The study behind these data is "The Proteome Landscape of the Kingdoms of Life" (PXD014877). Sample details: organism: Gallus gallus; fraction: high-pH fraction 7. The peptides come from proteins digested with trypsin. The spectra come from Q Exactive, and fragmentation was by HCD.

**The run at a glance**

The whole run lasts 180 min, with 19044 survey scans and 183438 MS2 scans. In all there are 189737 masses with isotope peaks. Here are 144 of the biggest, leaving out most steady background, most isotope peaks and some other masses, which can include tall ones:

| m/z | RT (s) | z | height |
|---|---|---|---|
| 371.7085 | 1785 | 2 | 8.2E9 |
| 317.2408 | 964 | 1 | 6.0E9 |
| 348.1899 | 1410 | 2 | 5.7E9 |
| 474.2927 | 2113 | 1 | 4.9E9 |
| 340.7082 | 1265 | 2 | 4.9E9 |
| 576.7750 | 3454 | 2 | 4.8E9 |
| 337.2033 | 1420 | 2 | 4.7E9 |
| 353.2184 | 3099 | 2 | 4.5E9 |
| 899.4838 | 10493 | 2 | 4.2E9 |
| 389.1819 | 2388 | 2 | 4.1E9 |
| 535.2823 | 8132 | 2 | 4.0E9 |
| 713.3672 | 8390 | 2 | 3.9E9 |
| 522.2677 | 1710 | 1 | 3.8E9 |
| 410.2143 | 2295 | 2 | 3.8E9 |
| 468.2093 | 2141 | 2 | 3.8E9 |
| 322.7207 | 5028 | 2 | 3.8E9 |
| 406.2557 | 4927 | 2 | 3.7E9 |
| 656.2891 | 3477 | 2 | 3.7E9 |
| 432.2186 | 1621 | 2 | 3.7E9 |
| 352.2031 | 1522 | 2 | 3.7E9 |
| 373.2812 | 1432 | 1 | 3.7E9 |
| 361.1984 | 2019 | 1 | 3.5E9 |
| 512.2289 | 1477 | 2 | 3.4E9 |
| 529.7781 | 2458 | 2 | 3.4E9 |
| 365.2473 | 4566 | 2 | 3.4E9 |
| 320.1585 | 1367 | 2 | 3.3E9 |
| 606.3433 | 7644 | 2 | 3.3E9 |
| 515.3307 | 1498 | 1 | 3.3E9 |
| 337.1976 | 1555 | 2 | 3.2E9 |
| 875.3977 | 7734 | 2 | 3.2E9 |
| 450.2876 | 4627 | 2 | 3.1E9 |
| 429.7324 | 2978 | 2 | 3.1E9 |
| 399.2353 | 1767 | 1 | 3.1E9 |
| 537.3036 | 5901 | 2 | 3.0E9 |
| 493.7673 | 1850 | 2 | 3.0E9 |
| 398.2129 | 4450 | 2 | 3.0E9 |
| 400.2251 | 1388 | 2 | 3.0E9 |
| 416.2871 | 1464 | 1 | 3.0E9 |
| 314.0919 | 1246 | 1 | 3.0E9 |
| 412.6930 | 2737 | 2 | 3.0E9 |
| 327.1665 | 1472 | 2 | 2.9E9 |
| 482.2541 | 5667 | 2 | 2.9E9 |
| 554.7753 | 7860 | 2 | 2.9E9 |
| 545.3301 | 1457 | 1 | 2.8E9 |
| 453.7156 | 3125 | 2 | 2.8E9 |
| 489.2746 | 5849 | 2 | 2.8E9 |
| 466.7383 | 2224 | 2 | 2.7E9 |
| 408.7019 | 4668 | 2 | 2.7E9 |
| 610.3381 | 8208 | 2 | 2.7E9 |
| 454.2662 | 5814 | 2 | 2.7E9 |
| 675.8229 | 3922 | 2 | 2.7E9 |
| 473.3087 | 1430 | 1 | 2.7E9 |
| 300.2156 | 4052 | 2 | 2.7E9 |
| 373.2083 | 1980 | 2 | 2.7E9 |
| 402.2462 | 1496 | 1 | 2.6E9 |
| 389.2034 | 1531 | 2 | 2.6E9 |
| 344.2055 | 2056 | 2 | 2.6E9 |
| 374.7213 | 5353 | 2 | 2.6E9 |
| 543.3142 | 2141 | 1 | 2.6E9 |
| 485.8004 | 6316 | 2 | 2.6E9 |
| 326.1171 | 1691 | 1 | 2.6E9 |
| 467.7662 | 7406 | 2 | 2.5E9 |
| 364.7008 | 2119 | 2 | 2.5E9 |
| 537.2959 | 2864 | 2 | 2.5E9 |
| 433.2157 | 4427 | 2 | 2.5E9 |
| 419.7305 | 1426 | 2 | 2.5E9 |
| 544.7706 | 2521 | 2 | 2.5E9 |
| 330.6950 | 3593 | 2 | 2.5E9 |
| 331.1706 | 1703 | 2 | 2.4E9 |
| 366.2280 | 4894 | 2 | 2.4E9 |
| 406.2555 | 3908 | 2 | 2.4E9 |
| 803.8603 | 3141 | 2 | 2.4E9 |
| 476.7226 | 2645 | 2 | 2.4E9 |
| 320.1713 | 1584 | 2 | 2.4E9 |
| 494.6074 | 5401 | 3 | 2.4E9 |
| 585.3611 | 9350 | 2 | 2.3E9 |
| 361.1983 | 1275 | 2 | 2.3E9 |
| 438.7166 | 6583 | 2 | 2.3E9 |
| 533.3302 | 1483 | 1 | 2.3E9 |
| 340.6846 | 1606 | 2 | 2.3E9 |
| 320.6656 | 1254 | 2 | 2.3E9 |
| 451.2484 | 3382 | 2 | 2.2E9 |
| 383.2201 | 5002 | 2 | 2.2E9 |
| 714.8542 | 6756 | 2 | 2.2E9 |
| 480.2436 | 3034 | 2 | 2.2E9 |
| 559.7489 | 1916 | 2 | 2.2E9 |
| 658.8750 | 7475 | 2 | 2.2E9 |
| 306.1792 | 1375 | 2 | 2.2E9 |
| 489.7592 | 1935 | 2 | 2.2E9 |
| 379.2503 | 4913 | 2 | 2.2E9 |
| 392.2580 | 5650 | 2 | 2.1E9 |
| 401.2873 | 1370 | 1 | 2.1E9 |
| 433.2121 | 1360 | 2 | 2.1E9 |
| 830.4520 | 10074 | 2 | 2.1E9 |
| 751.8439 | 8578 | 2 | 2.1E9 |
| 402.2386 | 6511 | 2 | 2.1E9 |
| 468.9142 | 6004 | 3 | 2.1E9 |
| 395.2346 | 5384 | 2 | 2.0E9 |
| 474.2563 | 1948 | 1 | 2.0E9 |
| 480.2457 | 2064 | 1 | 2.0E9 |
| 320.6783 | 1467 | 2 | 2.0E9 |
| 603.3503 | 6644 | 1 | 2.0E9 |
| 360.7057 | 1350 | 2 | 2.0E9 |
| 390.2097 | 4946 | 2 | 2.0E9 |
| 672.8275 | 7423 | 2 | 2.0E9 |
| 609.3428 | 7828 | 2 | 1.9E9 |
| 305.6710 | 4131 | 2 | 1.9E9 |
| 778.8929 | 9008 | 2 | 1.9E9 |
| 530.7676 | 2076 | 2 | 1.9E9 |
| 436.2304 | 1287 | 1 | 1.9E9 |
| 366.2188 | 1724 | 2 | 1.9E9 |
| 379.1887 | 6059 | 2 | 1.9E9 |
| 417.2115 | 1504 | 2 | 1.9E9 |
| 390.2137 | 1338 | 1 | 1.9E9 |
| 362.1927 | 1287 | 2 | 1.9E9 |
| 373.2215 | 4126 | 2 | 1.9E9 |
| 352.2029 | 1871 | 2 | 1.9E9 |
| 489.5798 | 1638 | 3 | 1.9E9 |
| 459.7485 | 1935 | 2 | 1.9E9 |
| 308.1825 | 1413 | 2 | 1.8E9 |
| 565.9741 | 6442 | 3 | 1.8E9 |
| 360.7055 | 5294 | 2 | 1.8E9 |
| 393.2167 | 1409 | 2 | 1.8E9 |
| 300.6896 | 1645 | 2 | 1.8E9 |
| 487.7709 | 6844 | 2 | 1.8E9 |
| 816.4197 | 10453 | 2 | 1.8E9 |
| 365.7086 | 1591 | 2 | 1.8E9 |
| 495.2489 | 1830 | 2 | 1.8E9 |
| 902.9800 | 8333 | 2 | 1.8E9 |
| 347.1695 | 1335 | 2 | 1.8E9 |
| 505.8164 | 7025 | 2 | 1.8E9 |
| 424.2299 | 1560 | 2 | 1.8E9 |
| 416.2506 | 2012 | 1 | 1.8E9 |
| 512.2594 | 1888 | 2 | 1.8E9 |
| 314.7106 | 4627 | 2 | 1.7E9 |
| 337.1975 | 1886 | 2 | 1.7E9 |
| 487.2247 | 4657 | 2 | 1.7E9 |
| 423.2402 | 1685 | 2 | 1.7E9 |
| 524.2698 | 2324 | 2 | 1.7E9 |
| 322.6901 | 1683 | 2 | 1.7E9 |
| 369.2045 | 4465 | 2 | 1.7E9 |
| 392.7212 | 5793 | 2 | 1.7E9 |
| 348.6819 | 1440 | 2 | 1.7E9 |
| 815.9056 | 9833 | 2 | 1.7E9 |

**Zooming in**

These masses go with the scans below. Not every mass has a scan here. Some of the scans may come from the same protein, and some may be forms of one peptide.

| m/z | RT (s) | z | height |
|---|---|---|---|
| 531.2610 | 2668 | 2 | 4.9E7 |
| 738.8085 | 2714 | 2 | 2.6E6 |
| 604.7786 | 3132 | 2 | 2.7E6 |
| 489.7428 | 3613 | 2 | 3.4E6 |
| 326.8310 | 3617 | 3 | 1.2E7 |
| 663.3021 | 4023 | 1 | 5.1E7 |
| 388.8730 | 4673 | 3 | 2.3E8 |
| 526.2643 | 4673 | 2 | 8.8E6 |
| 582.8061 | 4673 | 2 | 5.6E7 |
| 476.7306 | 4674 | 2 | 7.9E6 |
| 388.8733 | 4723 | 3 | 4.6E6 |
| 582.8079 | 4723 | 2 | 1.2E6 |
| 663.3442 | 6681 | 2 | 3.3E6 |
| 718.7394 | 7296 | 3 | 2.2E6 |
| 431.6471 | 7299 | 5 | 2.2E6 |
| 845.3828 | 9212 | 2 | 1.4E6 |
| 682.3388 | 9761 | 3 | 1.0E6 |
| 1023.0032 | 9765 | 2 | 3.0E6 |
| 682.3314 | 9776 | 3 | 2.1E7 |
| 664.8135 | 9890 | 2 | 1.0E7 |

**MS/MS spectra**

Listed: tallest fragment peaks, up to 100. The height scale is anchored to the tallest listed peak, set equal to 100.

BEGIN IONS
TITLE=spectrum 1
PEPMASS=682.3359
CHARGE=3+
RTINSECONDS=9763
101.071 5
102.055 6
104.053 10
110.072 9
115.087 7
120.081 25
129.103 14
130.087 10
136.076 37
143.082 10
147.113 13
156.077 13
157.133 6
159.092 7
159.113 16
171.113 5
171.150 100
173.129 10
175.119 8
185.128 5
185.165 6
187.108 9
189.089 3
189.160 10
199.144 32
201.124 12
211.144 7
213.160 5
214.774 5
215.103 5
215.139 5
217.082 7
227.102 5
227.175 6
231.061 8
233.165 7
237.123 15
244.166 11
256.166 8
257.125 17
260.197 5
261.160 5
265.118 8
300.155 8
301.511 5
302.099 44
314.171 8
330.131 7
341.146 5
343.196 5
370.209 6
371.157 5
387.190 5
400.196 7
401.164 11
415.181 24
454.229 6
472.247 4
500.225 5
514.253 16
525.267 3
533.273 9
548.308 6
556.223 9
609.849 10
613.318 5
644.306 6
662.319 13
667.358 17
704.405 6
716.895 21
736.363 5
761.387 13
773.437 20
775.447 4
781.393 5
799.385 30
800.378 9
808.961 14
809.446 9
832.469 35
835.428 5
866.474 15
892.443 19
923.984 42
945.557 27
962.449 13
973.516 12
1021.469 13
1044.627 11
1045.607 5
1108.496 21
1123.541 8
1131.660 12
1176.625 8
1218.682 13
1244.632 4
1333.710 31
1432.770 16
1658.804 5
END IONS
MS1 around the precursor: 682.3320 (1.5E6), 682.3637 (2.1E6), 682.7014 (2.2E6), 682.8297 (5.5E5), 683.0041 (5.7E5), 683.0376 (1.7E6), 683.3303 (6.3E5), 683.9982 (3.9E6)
Shortlist: {"TYFIVGTAMVYPEEAEPK": "80%"}
Source protein: DNA damage-binding protein 1 (DDB1, Q805F9), if the peptide is right
Ions assigned: 136.076 immonium Y, 799.385 y7, 120.081 immonium F, 237.123 a2, 129.103 y1-H2O, 962.449 y8, 147.113 y1, 244.166 y2, 104.053 immonium M, 130.087 y1-NH3, 187.108 y3^2+, 265.118 b2, 400.196 y7^2+, 102.055 immonium E, 525.267 b4

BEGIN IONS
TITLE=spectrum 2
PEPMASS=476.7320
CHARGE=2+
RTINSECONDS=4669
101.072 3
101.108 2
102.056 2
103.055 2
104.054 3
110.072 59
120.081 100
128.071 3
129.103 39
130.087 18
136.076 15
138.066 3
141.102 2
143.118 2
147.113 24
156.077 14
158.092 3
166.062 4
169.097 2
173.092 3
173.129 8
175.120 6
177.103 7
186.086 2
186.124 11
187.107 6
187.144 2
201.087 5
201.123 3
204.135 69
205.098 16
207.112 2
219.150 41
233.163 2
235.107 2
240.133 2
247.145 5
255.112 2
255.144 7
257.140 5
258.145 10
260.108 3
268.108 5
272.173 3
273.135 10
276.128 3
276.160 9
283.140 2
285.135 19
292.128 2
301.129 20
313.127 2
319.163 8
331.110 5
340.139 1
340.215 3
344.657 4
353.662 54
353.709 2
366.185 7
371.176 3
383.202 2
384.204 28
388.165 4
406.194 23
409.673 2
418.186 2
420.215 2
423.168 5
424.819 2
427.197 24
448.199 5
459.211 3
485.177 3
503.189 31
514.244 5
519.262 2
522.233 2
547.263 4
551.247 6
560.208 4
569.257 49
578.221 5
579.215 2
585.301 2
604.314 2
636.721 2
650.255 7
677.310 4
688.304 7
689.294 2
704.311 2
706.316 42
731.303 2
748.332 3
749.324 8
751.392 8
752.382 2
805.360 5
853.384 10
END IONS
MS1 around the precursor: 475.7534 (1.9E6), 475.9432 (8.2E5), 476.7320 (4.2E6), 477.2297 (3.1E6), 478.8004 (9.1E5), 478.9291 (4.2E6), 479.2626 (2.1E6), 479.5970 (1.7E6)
Shortlist: {"VFHYSDGK": "99%"}
Source protein: DNA damage-binding protein 1 (DDB1, Q805F9)
Ions assigned: 120.081 immonium F, 204.135 y2, 110.072 immonium H, 353.662 y6^2+, 569.257 y5, 706.316 y6, 219.150 a2, 129.103 y1-H2O, 503.189 int(HYSD), 384.204 b3, 427.197 y7^2+, 147.113 y1, 406.194 y4, 301.129 int(HY), 285.135 y5^2+, 130.087 y1-NH3, 136.076 immonium Y, 186.124 y2-H2O, 273.135 int(HY-CO), 853.384 y7, 749.324 b6, 319.163 y3, 688.304 y6-H2O, 551.247 y5-H2O, 187.107 y2-NH3, 247.145 b2, 448.199 int(FHY), 344.657 y6-H2O^2+, 547.263 b4, 388.165 int(HYS), 276.128 y5-H2O^2+, 101.108 immonium K, 689.294 y6-NH3

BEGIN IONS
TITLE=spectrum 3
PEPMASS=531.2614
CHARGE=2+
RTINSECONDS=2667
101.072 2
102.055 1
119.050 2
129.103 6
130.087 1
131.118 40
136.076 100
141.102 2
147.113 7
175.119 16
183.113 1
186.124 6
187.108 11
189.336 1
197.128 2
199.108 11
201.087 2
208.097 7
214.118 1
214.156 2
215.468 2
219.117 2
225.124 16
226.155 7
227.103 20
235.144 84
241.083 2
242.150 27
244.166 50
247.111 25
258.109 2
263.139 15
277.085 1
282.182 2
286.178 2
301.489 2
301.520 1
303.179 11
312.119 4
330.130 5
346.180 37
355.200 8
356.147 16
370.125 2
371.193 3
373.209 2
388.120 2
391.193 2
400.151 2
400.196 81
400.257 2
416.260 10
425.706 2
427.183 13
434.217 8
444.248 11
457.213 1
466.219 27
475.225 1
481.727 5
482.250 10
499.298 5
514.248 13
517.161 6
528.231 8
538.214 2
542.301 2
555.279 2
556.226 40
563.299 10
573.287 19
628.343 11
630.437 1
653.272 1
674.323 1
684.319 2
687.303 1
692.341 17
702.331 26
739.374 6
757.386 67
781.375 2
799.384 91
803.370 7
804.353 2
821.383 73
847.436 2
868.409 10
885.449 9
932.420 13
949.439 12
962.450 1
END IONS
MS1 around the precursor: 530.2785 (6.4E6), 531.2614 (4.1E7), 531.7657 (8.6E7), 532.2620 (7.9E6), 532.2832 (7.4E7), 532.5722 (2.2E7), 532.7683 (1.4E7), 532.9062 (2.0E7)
Shortlist: {"VYPEEAEPK": "99%"}
Source protein: DNA damage-binding protein 1 (DDB1, Q805F9)
Ions assigned: 136.076 immonium Y, 799.384 y7, 235.144 a2, 400.196 y7^2+, 244.166 y2, 556.226 int(PEEAE), 702.331 y6, 227.103 int(PE), 573.287 y5, 356.147 int(PEE), 263.139 b2, 427.183 int(PEEA), 199.108 int(PE-CO), 444.248 y4, 355.200 y3-H2O, 226.155 y2-H2O, 147.113 y1, 129.103 y1-H2O, 330.130 int(EEA), 481.727 y8^2+, 312.119 int(EEA-H2O), 373.209 y3, 781.375 y7-H2O, 391.193 y7-H2O^2+, 201.087 int(EA), 555.279 y5-H2O, 684.319 y6-H2O, 962.450 y8, 130.087 y1-NH3, 102.055 immonium E

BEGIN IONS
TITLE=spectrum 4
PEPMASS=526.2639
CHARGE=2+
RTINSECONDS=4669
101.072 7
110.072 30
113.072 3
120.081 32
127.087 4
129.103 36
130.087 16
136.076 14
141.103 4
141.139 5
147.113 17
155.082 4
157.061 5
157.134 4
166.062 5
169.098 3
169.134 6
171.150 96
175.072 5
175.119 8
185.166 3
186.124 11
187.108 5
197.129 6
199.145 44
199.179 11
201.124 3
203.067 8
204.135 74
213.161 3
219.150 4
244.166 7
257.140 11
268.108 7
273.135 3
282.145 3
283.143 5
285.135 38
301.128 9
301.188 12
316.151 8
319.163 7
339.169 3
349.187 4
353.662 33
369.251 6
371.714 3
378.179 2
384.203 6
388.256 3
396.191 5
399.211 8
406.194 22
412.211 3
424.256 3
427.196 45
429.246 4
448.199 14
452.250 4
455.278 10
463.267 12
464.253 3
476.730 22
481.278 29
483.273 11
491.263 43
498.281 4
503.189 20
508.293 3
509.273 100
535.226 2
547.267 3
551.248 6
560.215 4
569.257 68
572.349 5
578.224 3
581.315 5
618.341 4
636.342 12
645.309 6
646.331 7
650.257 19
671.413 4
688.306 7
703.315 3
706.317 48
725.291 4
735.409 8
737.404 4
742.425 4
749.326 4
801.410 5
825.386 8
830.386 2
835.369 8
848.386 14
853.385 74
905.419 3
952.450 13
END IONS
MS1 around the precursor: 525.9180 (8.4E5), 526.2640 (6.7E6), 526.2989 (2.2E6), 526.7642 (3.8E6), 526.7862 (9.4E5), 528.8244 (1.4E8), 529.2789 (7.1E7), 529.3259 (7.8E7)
Relative to scan 2, this peptide measures about 99.06 Da heavier. The two peak together, so the shorter may have broken off the longer in the ion source. The peaks in common include scan 2's y3, y4, y5, y5^2+, y6, y6^2+, y7 and y7^2+. Moved by the same mass: that scan's b3 to 483.273 (b4 here), b4 to 646.331 (b5 here).
Shortlist: {"VVFHYSDGK": "99%"}
Source protein: DNA damage-binding protein 1 (DDB1, Q805F9)
Ions assigned: 171.150 a2, 853.385 y7, 204.135 y2, 569.257 y5, 706.317 y6, 427.196 y7^2+, 199.145 b2, 285.135 y5^2+, 129.103 y1-H2O, 353.662 y6^2+, 120.081 immonium F, 110.072 immonium H, 406.194 y4, 476.730 y8^2+, 503.189 int(HYSD), 147.113 y1, 130.087 y1-NH3, 136.076 immonium Y, 448.199 int(FHY), 952.450 y8, 483.273 b4, 186.124 y2-H2O, 455.278 a4, 301.128 int(HY), 835.369 y7-H2O, 203.067 int(SD), 688.306 y6-H2O, 646.331 b5, 319.163 y3, 384.203 int(VFH), 551.248 y5-H2O, 187.108 y2-NH3, 175.072 int(SD-CO), 618.341 a5, 273.135 int(HY-CO), 905.419 b8, 547.267 int(VFHY), 830.386 b7-H2O

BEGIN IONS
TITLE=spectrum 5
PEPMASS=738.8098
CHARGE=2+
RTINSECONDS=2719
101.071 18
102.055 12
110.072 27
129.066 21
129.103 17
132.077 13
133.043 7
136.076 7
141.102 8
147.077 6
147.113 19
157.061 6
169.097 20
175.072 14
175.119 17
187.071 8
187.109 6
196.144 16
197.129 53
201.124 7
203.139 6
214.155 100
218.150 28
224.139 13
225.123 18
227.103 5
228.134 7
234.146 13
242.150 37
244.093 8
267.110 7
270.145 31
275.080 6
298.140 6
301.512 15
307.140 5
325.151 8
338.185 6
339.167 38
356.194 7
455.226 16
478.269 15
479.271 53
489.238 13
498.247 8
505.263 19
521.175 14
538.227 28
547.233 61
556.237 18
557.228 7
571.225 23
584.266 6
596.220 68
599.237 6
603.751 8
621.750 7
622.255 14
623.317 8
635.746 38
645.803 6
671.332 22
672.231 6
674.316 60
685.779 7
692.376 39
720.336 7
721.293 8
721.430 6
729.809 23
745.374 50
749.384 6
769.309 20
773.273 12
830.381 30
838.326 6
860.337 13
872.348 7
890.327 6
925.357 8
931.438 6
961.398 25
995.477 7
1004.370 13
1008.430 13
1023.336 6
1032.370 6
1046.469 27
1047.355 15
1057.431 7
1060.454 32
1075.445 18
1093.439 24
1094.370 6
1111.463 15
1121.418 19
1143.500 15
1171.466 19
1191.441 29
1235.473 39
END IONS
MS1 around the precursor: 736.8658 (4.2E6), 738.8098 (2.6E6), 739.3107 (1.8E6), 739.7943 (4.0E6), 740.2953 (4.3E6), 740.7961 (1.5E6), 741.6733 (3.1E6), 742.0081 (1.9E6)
Shortlist: {"QINC[+57.0215]TEM[+15.9949]EHEVA": "99%"}
Source protein: DNA damage-binding protein 1 (DDB1, Q805F9)
Ions assigned: 214.155 a2, 1235.473 y10, 339.167 b3-NH3, 635.746 b10-H2O^2+, 242.150 b2, 110.072 immonium H, 961.398 y8, 571.225 b9-H2O^2+, 729.809 prec-H2O^2+, 1121.418 y9, 1171.466 y10-CH4SO, 101.071 a1, 225.123 b2-NH3, 455.226 y4, 860.337 y7, 1004.370 b8-H2O, 224.139 b2-H2O, 102.055 immonium E, 356.194 b3, 1057.431 y9-CH4SO, 685.779 b11-NH3^2+, 133.043 immonium C(cam), 584.266 y5, 338.185 b3-H2O

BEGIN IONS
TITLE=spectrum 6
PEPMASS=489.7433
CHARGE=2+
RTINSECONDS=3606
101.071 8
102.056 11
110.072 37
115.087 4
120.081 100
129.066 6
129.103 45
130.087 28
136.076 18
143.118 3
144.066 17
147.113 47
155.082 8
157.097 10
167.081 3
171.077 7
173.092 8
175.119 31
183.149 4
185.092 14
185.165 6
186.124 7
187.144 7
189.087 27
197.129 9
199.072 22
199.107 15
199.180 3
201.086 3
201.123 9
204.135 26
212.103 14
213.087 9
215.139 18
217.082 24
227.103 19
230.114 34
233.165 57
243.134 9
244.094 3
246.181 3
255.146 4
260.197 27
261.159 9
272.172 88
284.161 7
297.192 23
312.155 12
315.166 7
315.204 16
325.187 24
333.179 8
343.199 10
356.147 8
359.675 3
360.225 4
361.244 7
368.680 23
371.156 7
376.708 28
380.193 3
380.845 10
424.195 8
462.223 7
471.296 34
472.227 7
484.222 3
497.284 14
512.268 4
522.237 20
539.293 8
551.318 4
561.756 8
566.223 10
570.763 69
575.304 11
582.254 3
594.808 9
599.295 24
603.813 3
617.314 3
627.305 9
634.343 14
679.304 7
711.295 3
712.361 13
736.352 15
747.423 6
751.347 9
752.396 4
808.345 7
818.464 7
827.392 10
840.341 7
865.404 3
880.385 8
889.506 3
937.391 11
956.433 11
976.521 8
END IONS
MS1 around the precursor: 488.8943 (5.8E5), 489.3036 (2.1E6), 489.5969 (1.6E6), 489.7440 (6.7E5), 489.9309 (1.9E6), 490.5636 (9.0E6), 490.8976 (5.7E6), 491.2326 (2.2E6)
Shortlist: {"IEHSFW[+3.9949]R": "50%"}
Source protein: DNA damage-binding protein 1 (DDB1, Q805F9), if the peptide is right
Ions assigned: 120.081 immonium F, 110.072 immonium H, 175.119 y1, 599.295 y4, 368.680 y5^2+, 215.139 a2, 736.352 y5, 102.056 immonium E, 243.134 b2, 424.195 y6-H2O^2+, 512.268 y3, 865.404 y6, 380.193 b3, 359.675 y5-H2O^2+

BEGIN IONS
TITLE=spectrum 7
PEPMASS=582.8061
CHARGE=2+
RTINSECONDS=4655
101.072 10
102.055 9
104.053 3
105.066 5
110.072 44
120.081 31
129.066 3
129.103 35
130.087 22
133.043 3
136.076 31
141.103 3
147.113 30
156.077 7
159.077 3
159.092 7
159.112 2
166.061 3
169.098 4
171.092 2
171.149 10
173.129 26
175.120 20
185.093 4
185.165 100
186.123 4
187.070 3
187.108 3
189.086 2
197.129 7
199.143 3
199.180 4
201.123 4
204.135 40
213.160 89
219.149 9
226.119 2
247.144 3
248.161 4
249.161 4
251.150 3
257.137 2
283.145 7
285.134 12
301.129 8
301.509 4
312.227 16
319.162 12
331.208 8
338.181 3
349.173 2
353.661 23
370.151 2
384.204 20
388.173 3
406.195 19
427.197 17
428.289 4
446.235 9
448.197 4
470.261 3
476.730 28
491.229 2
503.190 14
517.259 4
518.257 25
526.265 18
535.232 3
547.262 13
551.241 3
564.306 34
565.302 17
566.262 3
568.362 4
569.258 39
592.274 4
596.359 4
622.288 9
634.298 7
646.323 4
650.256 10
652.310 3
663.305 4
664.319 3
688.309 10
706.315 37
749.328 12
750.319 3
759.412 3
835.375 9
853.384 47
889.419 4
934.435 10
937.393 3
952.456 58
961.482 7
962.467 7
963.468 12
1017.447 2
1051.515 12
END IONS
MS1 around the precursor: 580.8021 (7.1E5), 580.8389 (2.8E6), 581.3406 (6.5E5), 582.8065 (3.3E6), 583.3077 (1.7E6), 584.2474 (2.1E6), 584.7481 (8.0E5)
Relative to scan 4, this peptide measures about 113.08 Da heavier. The two peak together, so the shorter may have broken off the longer in the ion source. Recurring here: that scan's y5, y5^2+, y6, y6^2+, y7, y7^2+, y8 and y8^2+. Shifted by that mass: scan 4's b2 to 312.227 (b3 here), b4 to 596.359 (b5 here), b5 to 759.412 (b6 here).
Shortlist: {"IVVFHYSDGK": "99%"}
Source protein: DNA damage-binding protein 1 (DDB1, Q805F9)
Ions assigned: 185.165 a2, 213.160 b2, 952.456 y8, 853.384 y7, 110.072 immonium H, 204.135 y2, 569.258 y5, 706.315 y6, 129.103 y1-H2O, 136.076 immonium Y, 120.081 immonium F, 147.113 y1, 476.730 y8^2+, 353.661 y6^2+, 130.087 y1-NH3, 384.204 int(VFH), 406.195 y4, 526.265 y9^2+, 427.197 y7^2+, 312.227 b3, 503.190 int(HYSD), 319.162 y3, 285.134 y5^2+, 1051.515 y9, 688.309 y6-H2O, 934.435 y8-H2O, 171.149 int(VV-CO), 219.149 int(VF-CO), 835.375 y7-H2O, 301.129 int(HY), 961.482 b8, 448.197 int(FHY), 186.123 y2-H2O, 517.259 y9-H2O^2+, 596.359 b5, 568.362 a5, 187.108 y2-NH3, 759.412 b6, 551.241 y5-H2O, 199.143 int(VV), 247.144 int(VF), 535.232 int(FHYS)

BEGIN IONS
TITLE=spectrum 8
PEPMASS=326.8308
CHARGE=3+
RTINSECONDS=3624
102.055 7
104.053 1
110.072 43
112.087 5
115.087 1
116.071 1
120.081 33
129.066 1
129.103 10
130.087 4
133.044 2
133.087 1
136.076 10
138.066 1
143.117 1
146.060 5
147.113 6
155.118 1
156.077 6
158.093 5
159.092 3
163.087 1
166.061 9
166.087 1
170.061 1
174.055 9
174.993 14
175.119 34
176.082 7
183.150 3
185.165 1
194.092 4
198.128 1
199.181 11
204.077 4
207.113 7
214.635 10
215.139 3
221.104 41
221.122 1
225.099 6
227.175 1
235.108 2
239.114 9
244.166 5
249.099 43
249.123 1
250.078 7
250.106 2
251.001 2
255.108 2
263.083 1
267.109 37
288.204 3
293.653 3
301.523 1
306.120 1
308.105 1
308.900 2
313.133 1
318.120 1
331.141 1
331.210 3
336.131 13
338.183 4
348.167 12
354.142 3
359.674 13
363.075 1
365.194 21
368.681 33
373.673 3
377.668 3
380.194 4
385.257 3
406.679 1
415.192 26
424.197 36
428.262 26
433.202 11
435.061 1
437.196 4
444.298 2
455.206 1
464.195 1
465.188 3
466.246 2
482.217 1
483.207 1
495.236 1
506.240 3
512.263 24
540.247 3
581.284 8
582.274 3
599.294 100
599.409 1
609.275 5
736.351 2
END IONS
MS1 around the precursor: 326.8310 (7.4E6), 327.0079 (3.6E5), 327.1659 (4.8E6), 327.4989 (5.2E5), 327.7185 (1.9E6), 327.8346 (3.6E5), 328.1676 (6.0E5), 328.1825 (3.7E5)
Shortlist: {"IEHSFW[+3.9949]R": "90%"}
Source protein: DNA damage-binding protein 1 (DDB1, Q805F9)
Ions assigned: 599.294 y4, 110.072 immonium H, 249.099 int(EH-H2O), 267.109 int(EH), 424.197 y6-H2O^2+, 175.119 y1, 368.681 y5^2+, 120.081 immonium F, 512.263 y3, 365.194 y2, 336.131 int(EHS-H2O), 359.674 y5-H2O^2+, 348.167 y2-NH3, 433.202 y6^2+, 239.114 int(EH-CO), 581.284 y4-H2O, 102.055 immonium E, 207.113 int(SF-CO), 225.099 int(HS), 158.093 y1-NH3, 112.087 immonium R-NH3, 380.194 b3, 159.092 immonium W, 582.274 y4-NH3, 215.139 a2, 354.142 int(EHS), 736.351 y5, 235.108 int(SF), 495.236 y3-NH3

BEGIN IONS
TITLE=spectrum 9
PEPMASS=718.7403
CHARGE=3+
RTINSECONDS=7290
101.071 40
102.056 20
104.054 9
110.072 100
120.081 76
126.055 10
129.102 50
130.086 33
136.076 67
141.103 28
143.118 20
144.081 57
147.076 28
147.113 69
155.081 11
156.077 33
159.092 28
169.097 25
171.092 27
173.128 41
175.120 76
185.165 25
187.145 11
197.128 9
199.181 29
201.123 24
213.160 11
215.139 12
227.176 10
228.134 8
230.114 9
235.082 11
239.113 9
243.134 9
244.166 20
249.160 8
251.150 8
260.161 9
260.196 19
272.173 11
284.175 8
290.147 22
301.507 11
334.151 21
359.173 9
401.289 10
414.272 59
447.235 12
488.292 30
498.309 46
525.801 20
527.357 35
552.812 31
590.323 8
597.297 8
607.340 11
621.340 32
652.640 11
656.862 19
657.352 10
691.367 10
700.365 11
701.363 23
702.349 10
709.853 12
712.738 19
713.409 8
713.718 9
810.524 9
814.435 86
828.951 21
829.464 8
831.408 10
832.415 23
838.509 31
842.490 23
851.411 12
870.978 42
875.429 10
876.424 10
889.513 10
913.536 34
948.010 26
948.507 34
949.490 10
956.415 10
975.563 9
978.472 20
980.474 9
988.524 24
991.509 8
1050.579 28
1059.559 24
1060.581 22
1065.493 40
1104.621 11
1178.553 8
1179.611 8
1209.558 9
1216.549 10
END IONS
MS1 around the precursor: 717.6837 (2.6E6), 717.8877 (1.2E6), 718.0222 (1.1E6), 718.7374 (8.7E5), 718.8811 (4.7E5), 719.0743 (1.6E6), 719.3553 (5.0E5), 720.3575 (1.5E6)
Shortlist: {"IIRN[+0.9840]GIGIHEHASIDLPGIK": "98%"}
Source protein: DNA damage-binding protein 1 (DDB1, Q805F9)
Ions assigned: 110.072 immonium H, 814.435 b15^2+, 147.113 y1, 414.272 y4, 129.102 y1-H2O, 498.309 b4, 870.978 b16^2+, 527.357 y5, 948.507 b18^2+ M+1, 913.536 y9, 130.086 y1-NH3, 621.340 b11^2+, 552.812 b10^2+, 838.509 b8, 488.292 b9^2+, 199.181 a2, 1050.579 y10, 948.010 b18^2+, 842.490 y8, 828.951 y16^2+, 525.801 y10^2+, 102.056 immonium E, 712.738 prec-H2O^3+, 656.862 b12^2+, 260.196 y2, 1104.621 b10, 700.365 b13^2+, 227.176 b2, 691.367 b13-H2O^2+, 975.563 b9, 810.524 a8, 590.323 y11^2+, 228.134 int(GIG)

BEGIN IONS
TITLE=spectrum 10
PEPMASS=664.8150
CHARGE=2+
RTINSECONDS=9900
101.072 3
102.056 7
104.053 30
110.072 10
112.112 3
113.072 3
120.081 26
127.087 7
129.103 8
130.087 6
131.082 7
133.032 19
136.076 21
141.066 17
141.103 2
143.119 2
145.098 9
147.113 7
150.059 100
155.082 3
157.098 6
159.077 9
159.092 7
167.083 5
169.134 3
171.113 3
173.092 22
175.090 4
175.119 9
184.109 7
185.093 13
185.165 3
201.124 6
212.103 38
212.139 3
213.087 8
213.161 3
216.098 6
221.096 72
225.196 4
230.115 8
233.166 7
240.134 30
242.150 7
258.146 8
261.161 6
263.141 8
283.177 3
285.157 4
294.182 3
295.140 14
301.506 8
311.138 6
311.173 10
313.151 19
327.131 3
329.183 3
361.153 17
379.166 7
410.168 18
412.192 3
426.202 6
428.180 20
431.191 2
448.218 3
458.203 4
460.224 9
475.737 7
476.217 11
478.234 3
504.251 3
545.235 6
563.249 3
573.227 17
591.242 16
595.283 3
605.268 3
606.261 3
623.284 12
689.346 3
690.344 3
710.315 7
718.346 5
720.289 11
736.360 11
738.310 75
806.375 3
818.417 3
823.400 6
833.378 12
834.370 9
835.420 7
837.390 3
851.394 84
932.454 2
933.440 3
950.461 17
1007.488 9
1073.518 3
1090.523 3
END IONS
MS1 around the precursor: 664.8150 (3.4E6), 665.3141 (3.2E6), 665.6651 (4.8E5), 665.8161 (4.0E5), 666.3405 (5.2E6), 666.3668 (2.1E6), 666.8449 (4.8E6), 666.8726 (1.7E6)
Shortlist: {"DPNTYFIVGTAM": "99%"}
Source protein: DNA damage-binding protein 1 (DDB1, Q805F9)
Ions assigned: 150.059 y1, 851.394 b7, 738.310 b6, 221.096 y2, 212.103 int(PN), 104.053 immonium M, 240.134 int(VGT-H2O), 120.081 immonium F, 173.092 int(TA), 136.076 immonium Y, 428.180 b4, 313.151 int(PNT), 410.168 b4-H2O, 141.066 int(GT-H2O), 361.153 y4-H2O, 950.461 b8, 573.227 b5-H2O, 591.242 b5, 295.140 int(PNT-H2O), 185.093 a2, 623.284 int(PNTYF), 833.378 b7-H2O, 476.217 int(PNTY), 834.370 b7-NH3, 460.224 y5-H2O, 159.077 int(GT), 1007.488 b9, 145.098 int(TA-CO), 230.115 int(GTA), 213.087 b2, 258.146 int(VGT), 129.103 int(VG-CO), 379.166 y4, 233.166 int(FI-CO), 710.315 a6, 184.109 int(PN-CO), 131.082 int(GT-CO), 261.161 int(FI), 823.400 a7, 311.138 int(YF), 216.098 int(NT), 157.098 int(VG), 478.234 y5, 155.082 int(TA-H2O), 933.440 b8-NH3, 329.183 int(VGTA), 327.131 b3, 563.249 a5, 213.161 int(IV), 1090.523 b10-H2O, 185.165 int(IV-CO), 932.454 b8-H2O

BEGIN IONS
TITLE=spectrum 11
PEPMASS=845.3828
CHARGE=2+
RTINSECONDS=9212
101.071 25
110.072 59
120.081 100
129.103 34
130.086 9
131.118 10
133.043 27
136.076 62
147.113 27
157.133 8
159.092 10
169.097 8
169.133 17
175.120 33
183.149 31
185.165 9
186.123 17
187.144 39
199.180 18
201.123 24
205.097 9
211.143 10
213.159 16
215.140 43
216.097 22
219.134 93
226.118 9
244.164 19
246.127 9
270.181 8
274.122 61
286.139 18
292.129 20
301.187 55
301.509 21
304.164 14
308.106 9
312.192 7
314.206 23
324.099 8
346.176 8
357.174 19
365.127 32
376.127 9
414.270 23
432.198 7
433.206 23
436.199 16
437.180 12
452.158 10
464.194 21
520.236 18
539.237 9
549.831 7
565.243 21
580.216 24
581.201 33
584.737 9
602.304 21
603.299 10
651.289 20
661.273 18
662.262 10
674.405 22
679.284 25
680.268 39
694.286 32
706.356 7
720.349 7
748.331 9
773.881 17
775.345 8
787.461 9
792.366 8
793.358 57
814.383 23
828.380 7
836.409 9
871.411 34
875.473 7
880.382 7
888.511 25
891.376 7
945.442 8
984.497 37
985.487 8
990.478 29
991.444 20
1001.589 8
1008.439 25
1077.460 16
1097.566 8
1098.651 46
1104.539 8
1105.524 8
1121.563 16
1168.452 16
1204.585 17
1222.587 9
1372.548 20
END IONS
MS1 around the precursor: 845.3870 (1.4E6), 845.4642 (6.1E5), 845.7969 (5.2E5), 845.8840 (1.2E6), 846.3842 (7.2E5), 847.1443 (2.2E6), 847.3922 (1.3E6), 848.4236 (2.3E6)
Shortlist: {"IC[+57.0215]YQEVSQC[+57.0215]FGVLS": "99%"}
Source protein: DNA damage-binding protein 1 (DDB1, Q805F9)
Ions assigned: 120.081 immonium F, 219.134 y2, 136.076 immonium Y, 274.122 b2, 793.358 b6, 581.201 int(C[+57.0215]YQE), 694.286 b5, 365.127 int(C[+57.0215]FG), 133.043 immonium C(cam), 101.071 immonium Q, 1008.439 b8, 201.123 y2-H2O, 565.243 b4, 464.194 int(C[+57.0215]FGV), 1372.548 b11, 357.174 int(QEV), 520.236 int(YQEV), 304.164 int(FGV), 437.180 b3, 452.158 int(C[+57.0215]YQ), 376.127 int(SQC[+57.0215]), 246.127 a2, 270.181 int(GVL), 775.345 b6-H2O, 792.366 y7-H2O, 880.382 b7

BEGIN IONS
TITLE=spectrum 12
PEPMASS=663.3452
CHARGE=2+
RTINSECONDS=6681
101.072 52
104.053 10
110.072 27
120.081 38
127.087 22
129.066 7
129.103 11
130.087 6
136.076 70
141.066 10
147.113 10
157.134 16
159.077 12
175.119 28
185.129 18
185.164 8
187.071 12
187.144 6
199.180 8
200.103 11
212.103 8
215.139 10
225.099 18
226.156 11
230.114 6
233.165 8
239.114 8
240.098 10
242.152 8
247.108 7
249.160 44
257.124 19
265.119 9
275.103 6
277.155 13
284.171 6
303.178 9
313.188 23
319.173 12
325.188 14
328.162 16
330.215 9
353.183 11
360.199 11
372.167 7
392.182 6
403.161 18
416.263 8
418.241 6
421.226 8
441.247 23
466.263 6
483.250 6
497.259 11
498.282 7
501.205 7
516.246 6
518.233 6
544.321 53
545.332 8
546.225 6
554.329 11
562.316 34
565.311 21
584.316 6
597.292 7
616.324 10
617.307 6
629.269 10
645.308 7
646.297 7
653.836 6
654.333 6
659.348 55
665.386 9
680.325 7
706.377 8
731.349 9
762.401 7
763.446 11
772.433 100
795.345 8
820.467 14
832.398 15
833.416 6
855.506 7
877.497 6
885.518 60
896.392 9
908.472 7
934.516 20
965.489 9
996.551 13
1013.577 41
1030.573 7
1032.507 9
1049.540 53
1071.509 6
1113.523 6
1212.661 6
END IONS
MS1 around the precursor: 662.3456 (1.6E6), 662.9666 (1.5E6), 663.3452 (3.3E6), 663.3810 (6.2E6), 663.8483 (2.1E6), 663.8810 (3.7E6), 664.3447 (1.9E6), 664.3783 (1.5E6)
Shortlist: {"YLDNGVVFVGSR": "99%"}
Source protein: DNA damage-binding protein 1 (DDB1, Q805F9) (or a close relative)
Ions assigned: 136.076 immonium Y, 1049.540 y10, 249.160 a2, 120.081 immonium F, 175.119 y1, 565.311 y5, 934.516 y9, 820.467 y8, 277.155 b2, 319.173 y3, 763.446 y7, 1032.507 y10-NH3, 418.241 y4, 546.225 b5-NH3, 392.182 b3

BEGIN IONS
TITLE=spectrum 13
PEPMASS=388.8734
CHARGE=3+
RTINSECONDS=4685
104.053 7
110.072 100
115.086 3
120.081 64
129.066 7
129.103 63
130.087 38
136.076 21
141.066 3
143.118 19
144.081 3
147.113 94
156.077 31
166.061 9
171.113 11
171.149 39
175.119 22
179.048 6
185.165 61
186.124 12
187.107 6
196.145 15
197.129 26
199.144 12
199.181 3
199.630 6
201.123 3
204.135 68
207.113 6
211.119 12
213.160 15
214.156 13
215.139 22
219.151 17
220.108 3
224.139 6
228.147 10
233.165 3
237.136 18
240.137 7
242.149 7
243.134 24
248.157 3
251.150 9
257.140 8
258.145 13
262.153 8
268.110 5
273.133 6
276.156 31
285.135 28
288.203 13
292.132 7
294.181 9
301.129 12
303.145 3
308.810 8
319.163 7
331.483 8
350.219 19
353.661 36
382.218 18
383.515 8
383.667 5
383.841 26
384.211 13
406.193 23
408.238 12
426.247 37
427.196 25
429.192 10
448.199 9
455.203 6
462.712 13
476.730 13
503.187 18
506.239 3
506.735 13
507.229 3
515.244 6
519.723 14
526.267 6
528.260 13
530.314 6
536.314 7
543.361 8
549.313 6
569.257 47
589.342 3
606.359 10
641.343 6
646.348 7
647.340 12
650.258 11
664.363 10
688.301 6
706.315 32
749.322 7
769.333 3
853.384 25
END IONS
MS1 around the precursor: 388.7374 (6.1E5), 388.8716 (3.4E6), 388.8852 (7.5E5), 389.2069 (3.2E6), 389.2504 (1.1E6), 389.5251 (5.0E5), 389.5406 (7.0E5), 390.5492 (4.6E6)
The same neutral mass as scan 7, at another charge. The peaks in common include that scan's y5, y5^2+, y6, y6^2+, y7, y7^2+, y8^2+ and y9^2+.
Shortlist: {"IVVFHYSDGK": "99%"}
Source protein: DNA damage-binding protein 1 (DDB1, Q805F9)
Ions assigned: 110.072 immonium H, 147.113 y1, 204.135 y2, 120.081 immonium F, 129.103 y1-H2O, 185.165 a2, 569.257 y5, 171.149 int(VV-CO), 130.087 y1-NH3, 353.661 y6^2+, 706.315 y6, 285.135 y5^2+, 427.196 y7^2+, 853.384 y7, 406.193 y4, 136.076 immonium Y, 503.187 int(HYSD), 213.160 b2, 476.730 y8^2+, 301.129 int(HY), 186.124 y2-H2O, 199.144 int(VV), 448.199 int(FHY), 319.163 y3, 688.301 y6-H2O, 526.267 y9^2+, 273.133 int(HY-CO), 187.107 y2-NH3

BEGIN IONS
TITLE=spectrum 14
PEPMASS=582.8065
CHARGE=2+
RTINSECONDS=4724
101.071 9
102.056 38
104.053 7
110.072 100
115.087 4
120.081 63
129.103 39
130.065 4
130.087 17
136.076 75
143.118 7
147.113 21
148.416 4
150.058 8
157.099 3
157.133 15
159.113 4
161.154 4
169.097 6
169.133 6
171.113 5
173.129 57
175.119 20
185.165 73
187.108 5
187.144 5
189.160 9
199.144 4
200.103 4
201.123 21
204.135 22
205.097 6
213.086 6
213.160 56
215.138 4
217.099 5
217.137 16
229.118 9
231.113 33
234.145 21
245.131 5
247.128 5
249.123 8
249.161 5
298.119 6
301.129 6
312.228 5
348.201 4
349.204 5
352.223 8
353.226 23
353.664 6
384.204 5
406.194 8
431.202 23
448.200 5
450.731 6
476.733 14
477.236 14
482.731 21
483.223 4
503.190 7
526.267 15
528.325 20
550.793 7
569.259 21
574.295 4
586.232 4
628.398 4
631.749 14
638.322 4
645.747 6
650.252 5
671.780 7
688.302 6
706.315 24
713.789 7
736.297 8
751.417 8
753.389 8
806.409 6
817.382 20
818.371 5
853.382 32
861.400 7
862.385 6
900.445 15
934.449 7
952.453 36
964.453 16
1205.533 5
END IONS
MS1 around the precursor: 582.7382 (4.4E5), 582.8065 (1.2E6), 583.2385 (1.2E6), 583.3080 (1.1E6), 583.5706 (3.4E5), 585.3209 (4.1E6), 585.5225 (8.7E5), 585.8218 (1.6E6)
The same neutral mass as scan 13, in a different charge state. Recurring here: scan 13's y2, y4, y5, y6, y6^2+, y7, y8^2+ and y9^2+.
Shortlist: {"IVVFHYSDGK": "99%"}
Source protein: DNA damage-binding protein 1 (DDB1, Q805F9)
Ions assigned: 110.072 immonium H, 136.076 immonium Y, 185.165 a2, 120.081 immonium F, 213.160 b2, 129.103 y1-H2O, 952.453 y8, 853.382 y7, 706.315 y6, 204.135 y2, 569.259 y5, 147.113 y1, 130.087 y1-NH3, 526.267 y9^2+, 477.236 y8^2+ M+1, 476.733 y8^2+, 406.194 y4, 934.449 y8-H2O, 503.190 int(HYSD), 301.129 int(HY), 688.302 y6-H2O, 353.664 y6^2+, 187.108 y2-NH3, 384.204 int(VFH), 448.200 int(FHY), 312.228 b3, 574.295 prec-NH3^2+, 199.144 int(VV)

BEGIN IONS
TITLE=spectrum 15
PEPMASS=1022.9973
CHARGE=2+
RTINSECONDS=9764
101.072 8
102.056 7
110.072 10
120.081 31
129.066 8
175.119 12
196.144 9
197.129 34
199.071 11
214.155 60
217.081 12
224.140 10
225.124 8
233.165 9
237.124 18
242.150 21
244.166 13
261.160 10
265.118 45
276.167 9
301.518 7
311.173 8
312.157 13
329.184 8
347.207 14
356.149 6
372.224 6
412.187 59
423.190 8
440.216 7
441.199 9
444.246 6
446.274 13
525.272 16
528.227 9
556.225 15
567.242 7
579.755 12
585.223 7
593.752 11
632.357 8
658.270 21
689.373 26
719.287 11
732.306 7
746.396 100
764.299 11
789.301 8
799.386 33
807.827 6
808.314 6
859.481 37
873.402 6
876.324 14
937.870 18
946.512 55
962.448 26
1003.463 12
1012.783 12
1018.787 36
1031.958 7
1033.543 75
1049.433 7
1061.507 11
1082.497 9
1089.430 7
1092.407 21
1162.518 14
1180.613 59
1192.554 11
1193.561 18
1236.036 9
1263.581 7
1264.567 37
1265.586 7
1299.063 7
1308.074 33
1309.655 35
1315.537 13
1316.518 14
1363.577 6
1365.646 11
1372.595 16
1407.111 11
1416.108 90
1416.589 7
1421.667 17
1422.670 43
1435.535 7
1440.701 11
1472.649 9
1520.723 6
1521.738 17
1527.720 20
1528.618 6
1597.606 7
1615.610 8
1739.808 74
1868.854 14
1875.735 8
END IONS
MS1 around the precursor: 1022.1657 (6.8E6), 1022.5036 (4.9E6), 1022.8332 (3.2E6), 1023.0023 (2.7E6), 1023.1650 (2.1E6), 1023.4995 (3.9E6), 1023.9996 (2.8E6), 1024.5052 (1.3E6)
Relative to scan 3, this peptide measures about 983.47 Da heavier. The peaks in common include scan 3's y2, y4, y7 and y8.
Shortlist: {"TYFIVGTAMVYPEEAEPK": "99%"}
Source protein: DNA damage-binding protein 1 (DDB1, Q805F9)
Ions assigned: 412.187 b3, 265.118 b2, 799.386 y7, 120.081 immonium F, 962.448 y8, 237.124 a2, 1421.667 y13, 525.272 b4, 244.166 y2, 1061.507 y9, 1192.554 y10, 1263.581 y11, 102.056 immonium E, 444.246 y4, 1520.723 y14

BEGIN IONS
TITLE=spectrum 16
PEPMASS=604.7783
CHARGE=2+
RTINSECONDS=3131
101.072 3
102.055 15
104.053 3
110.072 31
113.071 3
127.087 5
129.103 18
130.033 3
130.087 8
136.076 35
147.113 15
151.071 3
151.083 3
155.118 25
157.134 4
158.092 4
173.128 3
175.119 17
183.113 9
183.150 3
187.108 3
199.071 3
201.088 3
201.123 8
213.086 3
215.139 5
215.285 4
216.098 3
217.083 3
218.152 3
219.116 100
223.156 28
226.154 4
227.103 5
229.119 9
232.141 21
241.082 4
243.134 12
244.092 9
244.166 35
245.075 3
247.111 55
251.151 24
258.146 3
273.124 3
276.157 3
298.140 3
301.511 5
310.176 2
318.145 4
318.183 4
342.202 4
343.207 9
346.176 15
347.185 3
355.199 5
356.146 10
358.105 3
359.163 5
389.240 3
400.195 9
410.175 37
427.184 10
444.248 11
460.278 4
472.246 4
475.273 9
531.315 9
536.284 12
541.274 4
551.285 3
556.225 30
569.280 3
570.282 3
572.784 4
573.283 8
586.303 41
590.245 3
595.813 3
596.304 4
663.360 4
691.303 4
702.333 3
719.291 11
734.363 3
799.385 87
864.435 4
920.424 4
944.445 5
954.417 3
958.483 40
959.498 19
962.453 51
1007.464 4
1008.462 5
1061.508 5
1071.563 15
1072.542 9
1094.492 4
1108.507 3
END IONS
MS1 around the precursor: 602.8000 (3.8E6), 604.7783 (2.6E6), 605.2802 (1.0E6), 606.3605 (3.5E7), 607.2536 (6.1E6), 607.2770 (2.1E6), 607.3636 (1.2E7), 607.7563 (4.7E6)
Relative to scan 3, this peptide measures about 147.03 Da heavier. Shared peaks include that scan's y1, y2, y4, y5, y6, y7, y7^2+ and y8. Shifted by that mass: scan 3's b2 to 410.175 (b3 here).
Shortlist: {"M[+15.9949]VYPEEAEPK": "99%"}
Source protein: DNA damage-binding protein 1 (DDB1, Q805F9)
Ions assigned: 219.116 a2, 799.385 y7, 247.111 b2, 962.453 y8, 410.175 b3, 244.166 y2, 136.076 immonium Y, 556.225 int(PEEAE), 129.103 y1-H2O, 346.176 b3-CH4SO, 102.055 immonium E, 147.113 y1, 444.248 y4, 356.146 int(PEE), 427.184 int(PEEA), 400.195 y7^2+, 183.113 b2-CH4SO, 573.283 y5, 130.087 y1-NH3, 1061.508 y9, 227.103 int(PE), 944.445 y8-H2O, 355.199 y3-H2O, 572.784 prec-CH4SO^2+, 226.154 y2-H2O, 298.140 int(AEP), 104.053 immonium M, 201.088 int(EA), 702.333 y6

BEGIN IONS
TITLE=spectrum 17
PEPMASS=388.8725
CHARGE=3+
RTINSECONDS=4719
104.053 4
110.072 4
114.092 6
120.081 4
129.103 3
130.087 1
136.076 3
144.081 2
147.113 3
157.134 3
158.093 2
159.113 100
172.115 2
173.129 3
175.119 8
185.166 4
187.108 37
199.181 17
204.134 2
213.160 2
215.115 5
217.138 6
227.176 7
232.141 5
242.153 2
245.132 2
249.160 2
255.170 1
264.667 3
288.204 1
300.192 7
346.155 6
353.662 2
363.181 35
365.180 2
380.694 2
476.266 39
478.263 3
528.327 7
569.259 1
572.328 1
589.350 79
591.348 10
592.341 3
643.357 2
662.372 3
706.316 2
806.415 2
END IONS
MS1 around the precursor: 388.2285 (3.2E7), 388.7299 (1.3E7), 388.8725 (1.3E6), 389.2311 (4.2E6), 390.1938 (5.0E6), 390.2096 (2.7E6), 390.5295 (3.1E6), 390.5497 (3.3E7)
The same neutral mass as scan 7, at another charge. Shared peaks include scan 7's b2, y1, y2, y5, y6 and y6^2+.
Shortlist: {"IVVFHYSDGK": "90%"}
Source protein: DNA damage-binding protein 1 (DDB1, Q805F9)
Ions assigned: 187.108 y2-NH3, 120.081 immonium F, 185.166 a2, 110.072 immonium H, 129.103 y1-H2O, 136.076 immonium Y, 147.113 y1, 353.662 y6^2+, 706.316 y6, 204.134 y2, 213.160 b2, 569.259 y5, 130.087 y1-NH3

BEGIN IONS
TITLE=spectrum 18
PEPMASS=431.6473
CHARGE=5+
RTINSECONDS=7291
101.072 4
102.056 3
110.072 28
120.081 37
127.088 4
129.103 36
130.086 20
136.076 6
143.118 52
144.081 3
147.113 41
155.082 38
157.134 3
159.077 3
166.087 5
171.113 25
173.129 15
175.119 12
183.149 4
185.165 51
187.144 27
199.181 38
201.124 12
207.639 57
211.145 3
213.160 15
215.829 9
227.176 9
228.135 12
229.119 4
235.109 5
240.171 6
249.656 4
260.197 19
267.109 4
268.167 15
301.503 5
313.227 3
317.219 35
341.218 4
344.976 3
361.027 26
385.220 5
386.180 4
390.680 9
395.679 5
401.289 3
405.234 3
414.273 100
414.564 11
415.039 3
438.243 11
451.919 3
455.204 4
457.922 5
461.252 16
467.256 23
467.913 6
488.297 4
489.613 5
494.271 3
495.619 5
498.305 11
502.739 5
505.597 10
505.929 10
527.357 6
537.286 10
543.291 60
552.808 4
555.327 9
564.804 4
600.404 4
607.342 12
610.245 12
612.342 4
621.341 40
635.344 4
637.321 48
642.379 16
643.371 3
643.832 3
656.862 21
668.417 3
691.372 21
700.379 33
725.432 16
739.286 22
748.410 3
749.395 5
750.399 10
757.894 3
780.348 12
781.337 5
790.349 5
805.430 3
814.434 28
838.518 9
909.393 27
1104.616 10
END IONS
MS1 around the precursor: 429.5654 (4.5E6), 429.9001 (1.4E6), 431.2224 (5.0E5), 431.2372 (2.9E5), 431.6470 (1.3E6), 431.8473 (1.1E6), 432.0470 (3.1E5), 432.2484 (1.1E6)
Same neutral mass as scan 9, in a different charge state and at about the same time. Recurring here: that scan's b11^2+, b12^2+, b13^2+, b15^2+, y1, y2, y4 and y5.
Shortlist: {"IIRN[+0.9840]GIGIHEHASIDLPGIK": "99%"}
Source protein: DNA damage-binding protein 1 (DDB1, Q805F9)
Ions assigned: 414.273 y4, 543.291 b15^3+, 207.639 y4^2+, 143.118 int(GI-CO), 147.113 y1, 621.341 b11^2+, 199.181 a2, 155.082 int(PG), 129.103 y1-H2O, 317.219 y3, 700.379 b13^2+, 110.072 immonium H, 814.434 b15^2+, 171.113 int(GI), 467.256 b13^3+, 691.372 b13-H2O^2+, 656.862 b12^2+, 130.086 y1-NH3, 260.197 y2, 642.379 y6, 725.432 b7, 268.167 int(LPG), 173.129 int(SI-CO), 228.135 int(GIG), 201.124 int(SI), 498.305 b4, 438.243 b12^3+, 414.564 b11^3+, 1104.616 b10, 227.176 b2, 555.327 b5, 838.518 b8, 527.357 y5, 385.220 int(IRN[+0.9840]), 127.088 int(PG-CO), 552.808 b10^2+, 488.297 b9^2+, 229.119 int(ID), 612.342 b11-H2O^2+, 341.218 int(GIGI), 249.656 b4^2+, 267.109 int(HE), 183.149 int(LP-CO), 805.430 b15-H2O^2+, 668.417 b6, 211.145 int(LP), 102.056 immonium E, 748.410 b14-NH3^2+, 159.077 int(AS)

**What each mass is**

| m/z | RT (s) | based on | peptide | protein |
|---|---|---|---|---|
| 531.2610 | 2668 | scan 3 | VYPEEAEPK | DDB1 |
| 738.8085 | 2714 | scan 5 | QINC[+57.0215]TEM[+15.9949]EHEVA | DDB1 |
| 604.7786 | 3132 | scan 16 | M[+15.9949]VYPEEAEPK | DDB1 |
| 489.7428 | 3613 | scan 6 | IEHSFW[+3.9949]R (uncertain) | DDB1, if the peptide is right |
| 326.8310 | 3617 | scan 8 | IEHSFW[+3.9949]R | DDB1 |
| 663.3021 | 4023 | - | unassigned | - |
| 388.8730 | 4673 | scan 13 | IVVFHYSDGK | DDB1 |
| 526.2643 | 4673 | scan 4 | VVFHYSDGK | DDB1 |
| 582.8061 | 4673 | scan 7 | IVVFHYSDGK | DDB1 |
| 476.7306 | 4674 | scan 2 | VFHYSDGK | DDB1 |
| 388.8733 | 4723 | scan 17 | IVVFHYSDGK | DDB1 |
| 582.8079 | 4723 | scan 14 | IVVFHYSDGK | DDB1 |
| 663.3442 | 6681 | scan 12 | YLDNGVVFVGSR | DDB1 (or a close relative) |
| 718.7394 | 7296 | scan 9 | IIRN[+0.9840]GIGIHEHASIDLPGIK | DDB1 |
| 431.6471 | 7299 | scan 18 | IIRN[+0.9840]GIGIHEHASIDLPGIK | DDB1 |
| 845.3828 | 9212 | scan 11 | IC[+57.0215]YQEVSQC[+57.0215]FGVLS | DDB1 |
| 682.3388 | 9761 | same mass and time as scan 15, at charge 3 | TYFIVGTAMVYPEEAEPK | DDB1 |
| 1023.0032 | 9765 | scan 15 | TYFIVGTAMVYPEEAEPK | DDB1 |
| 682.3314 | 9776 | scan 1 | TYFIVGTAMVYPEEAEPK (uncertain) | DDB1, if the peptide is right |
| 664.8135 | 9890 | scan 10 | DPNTYFIVGTAM | DDB1 |

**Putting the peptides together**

- Scans 2, 3, 4, 5, 7, 8, 9, 10, 11, 12, 13, 14, 15, 16, 17 and 18: 12 peptides of DNA damage-binding protein 1 (DDB1, Q805F9). These scans cover residues 316-327, 389-408, 528-539, 724-737, 824-844, 848-857 and 1068-1074 of its 1140 residues. 1 of the peptides could also come from a close relative. Scans 1 and 6 may belong here too.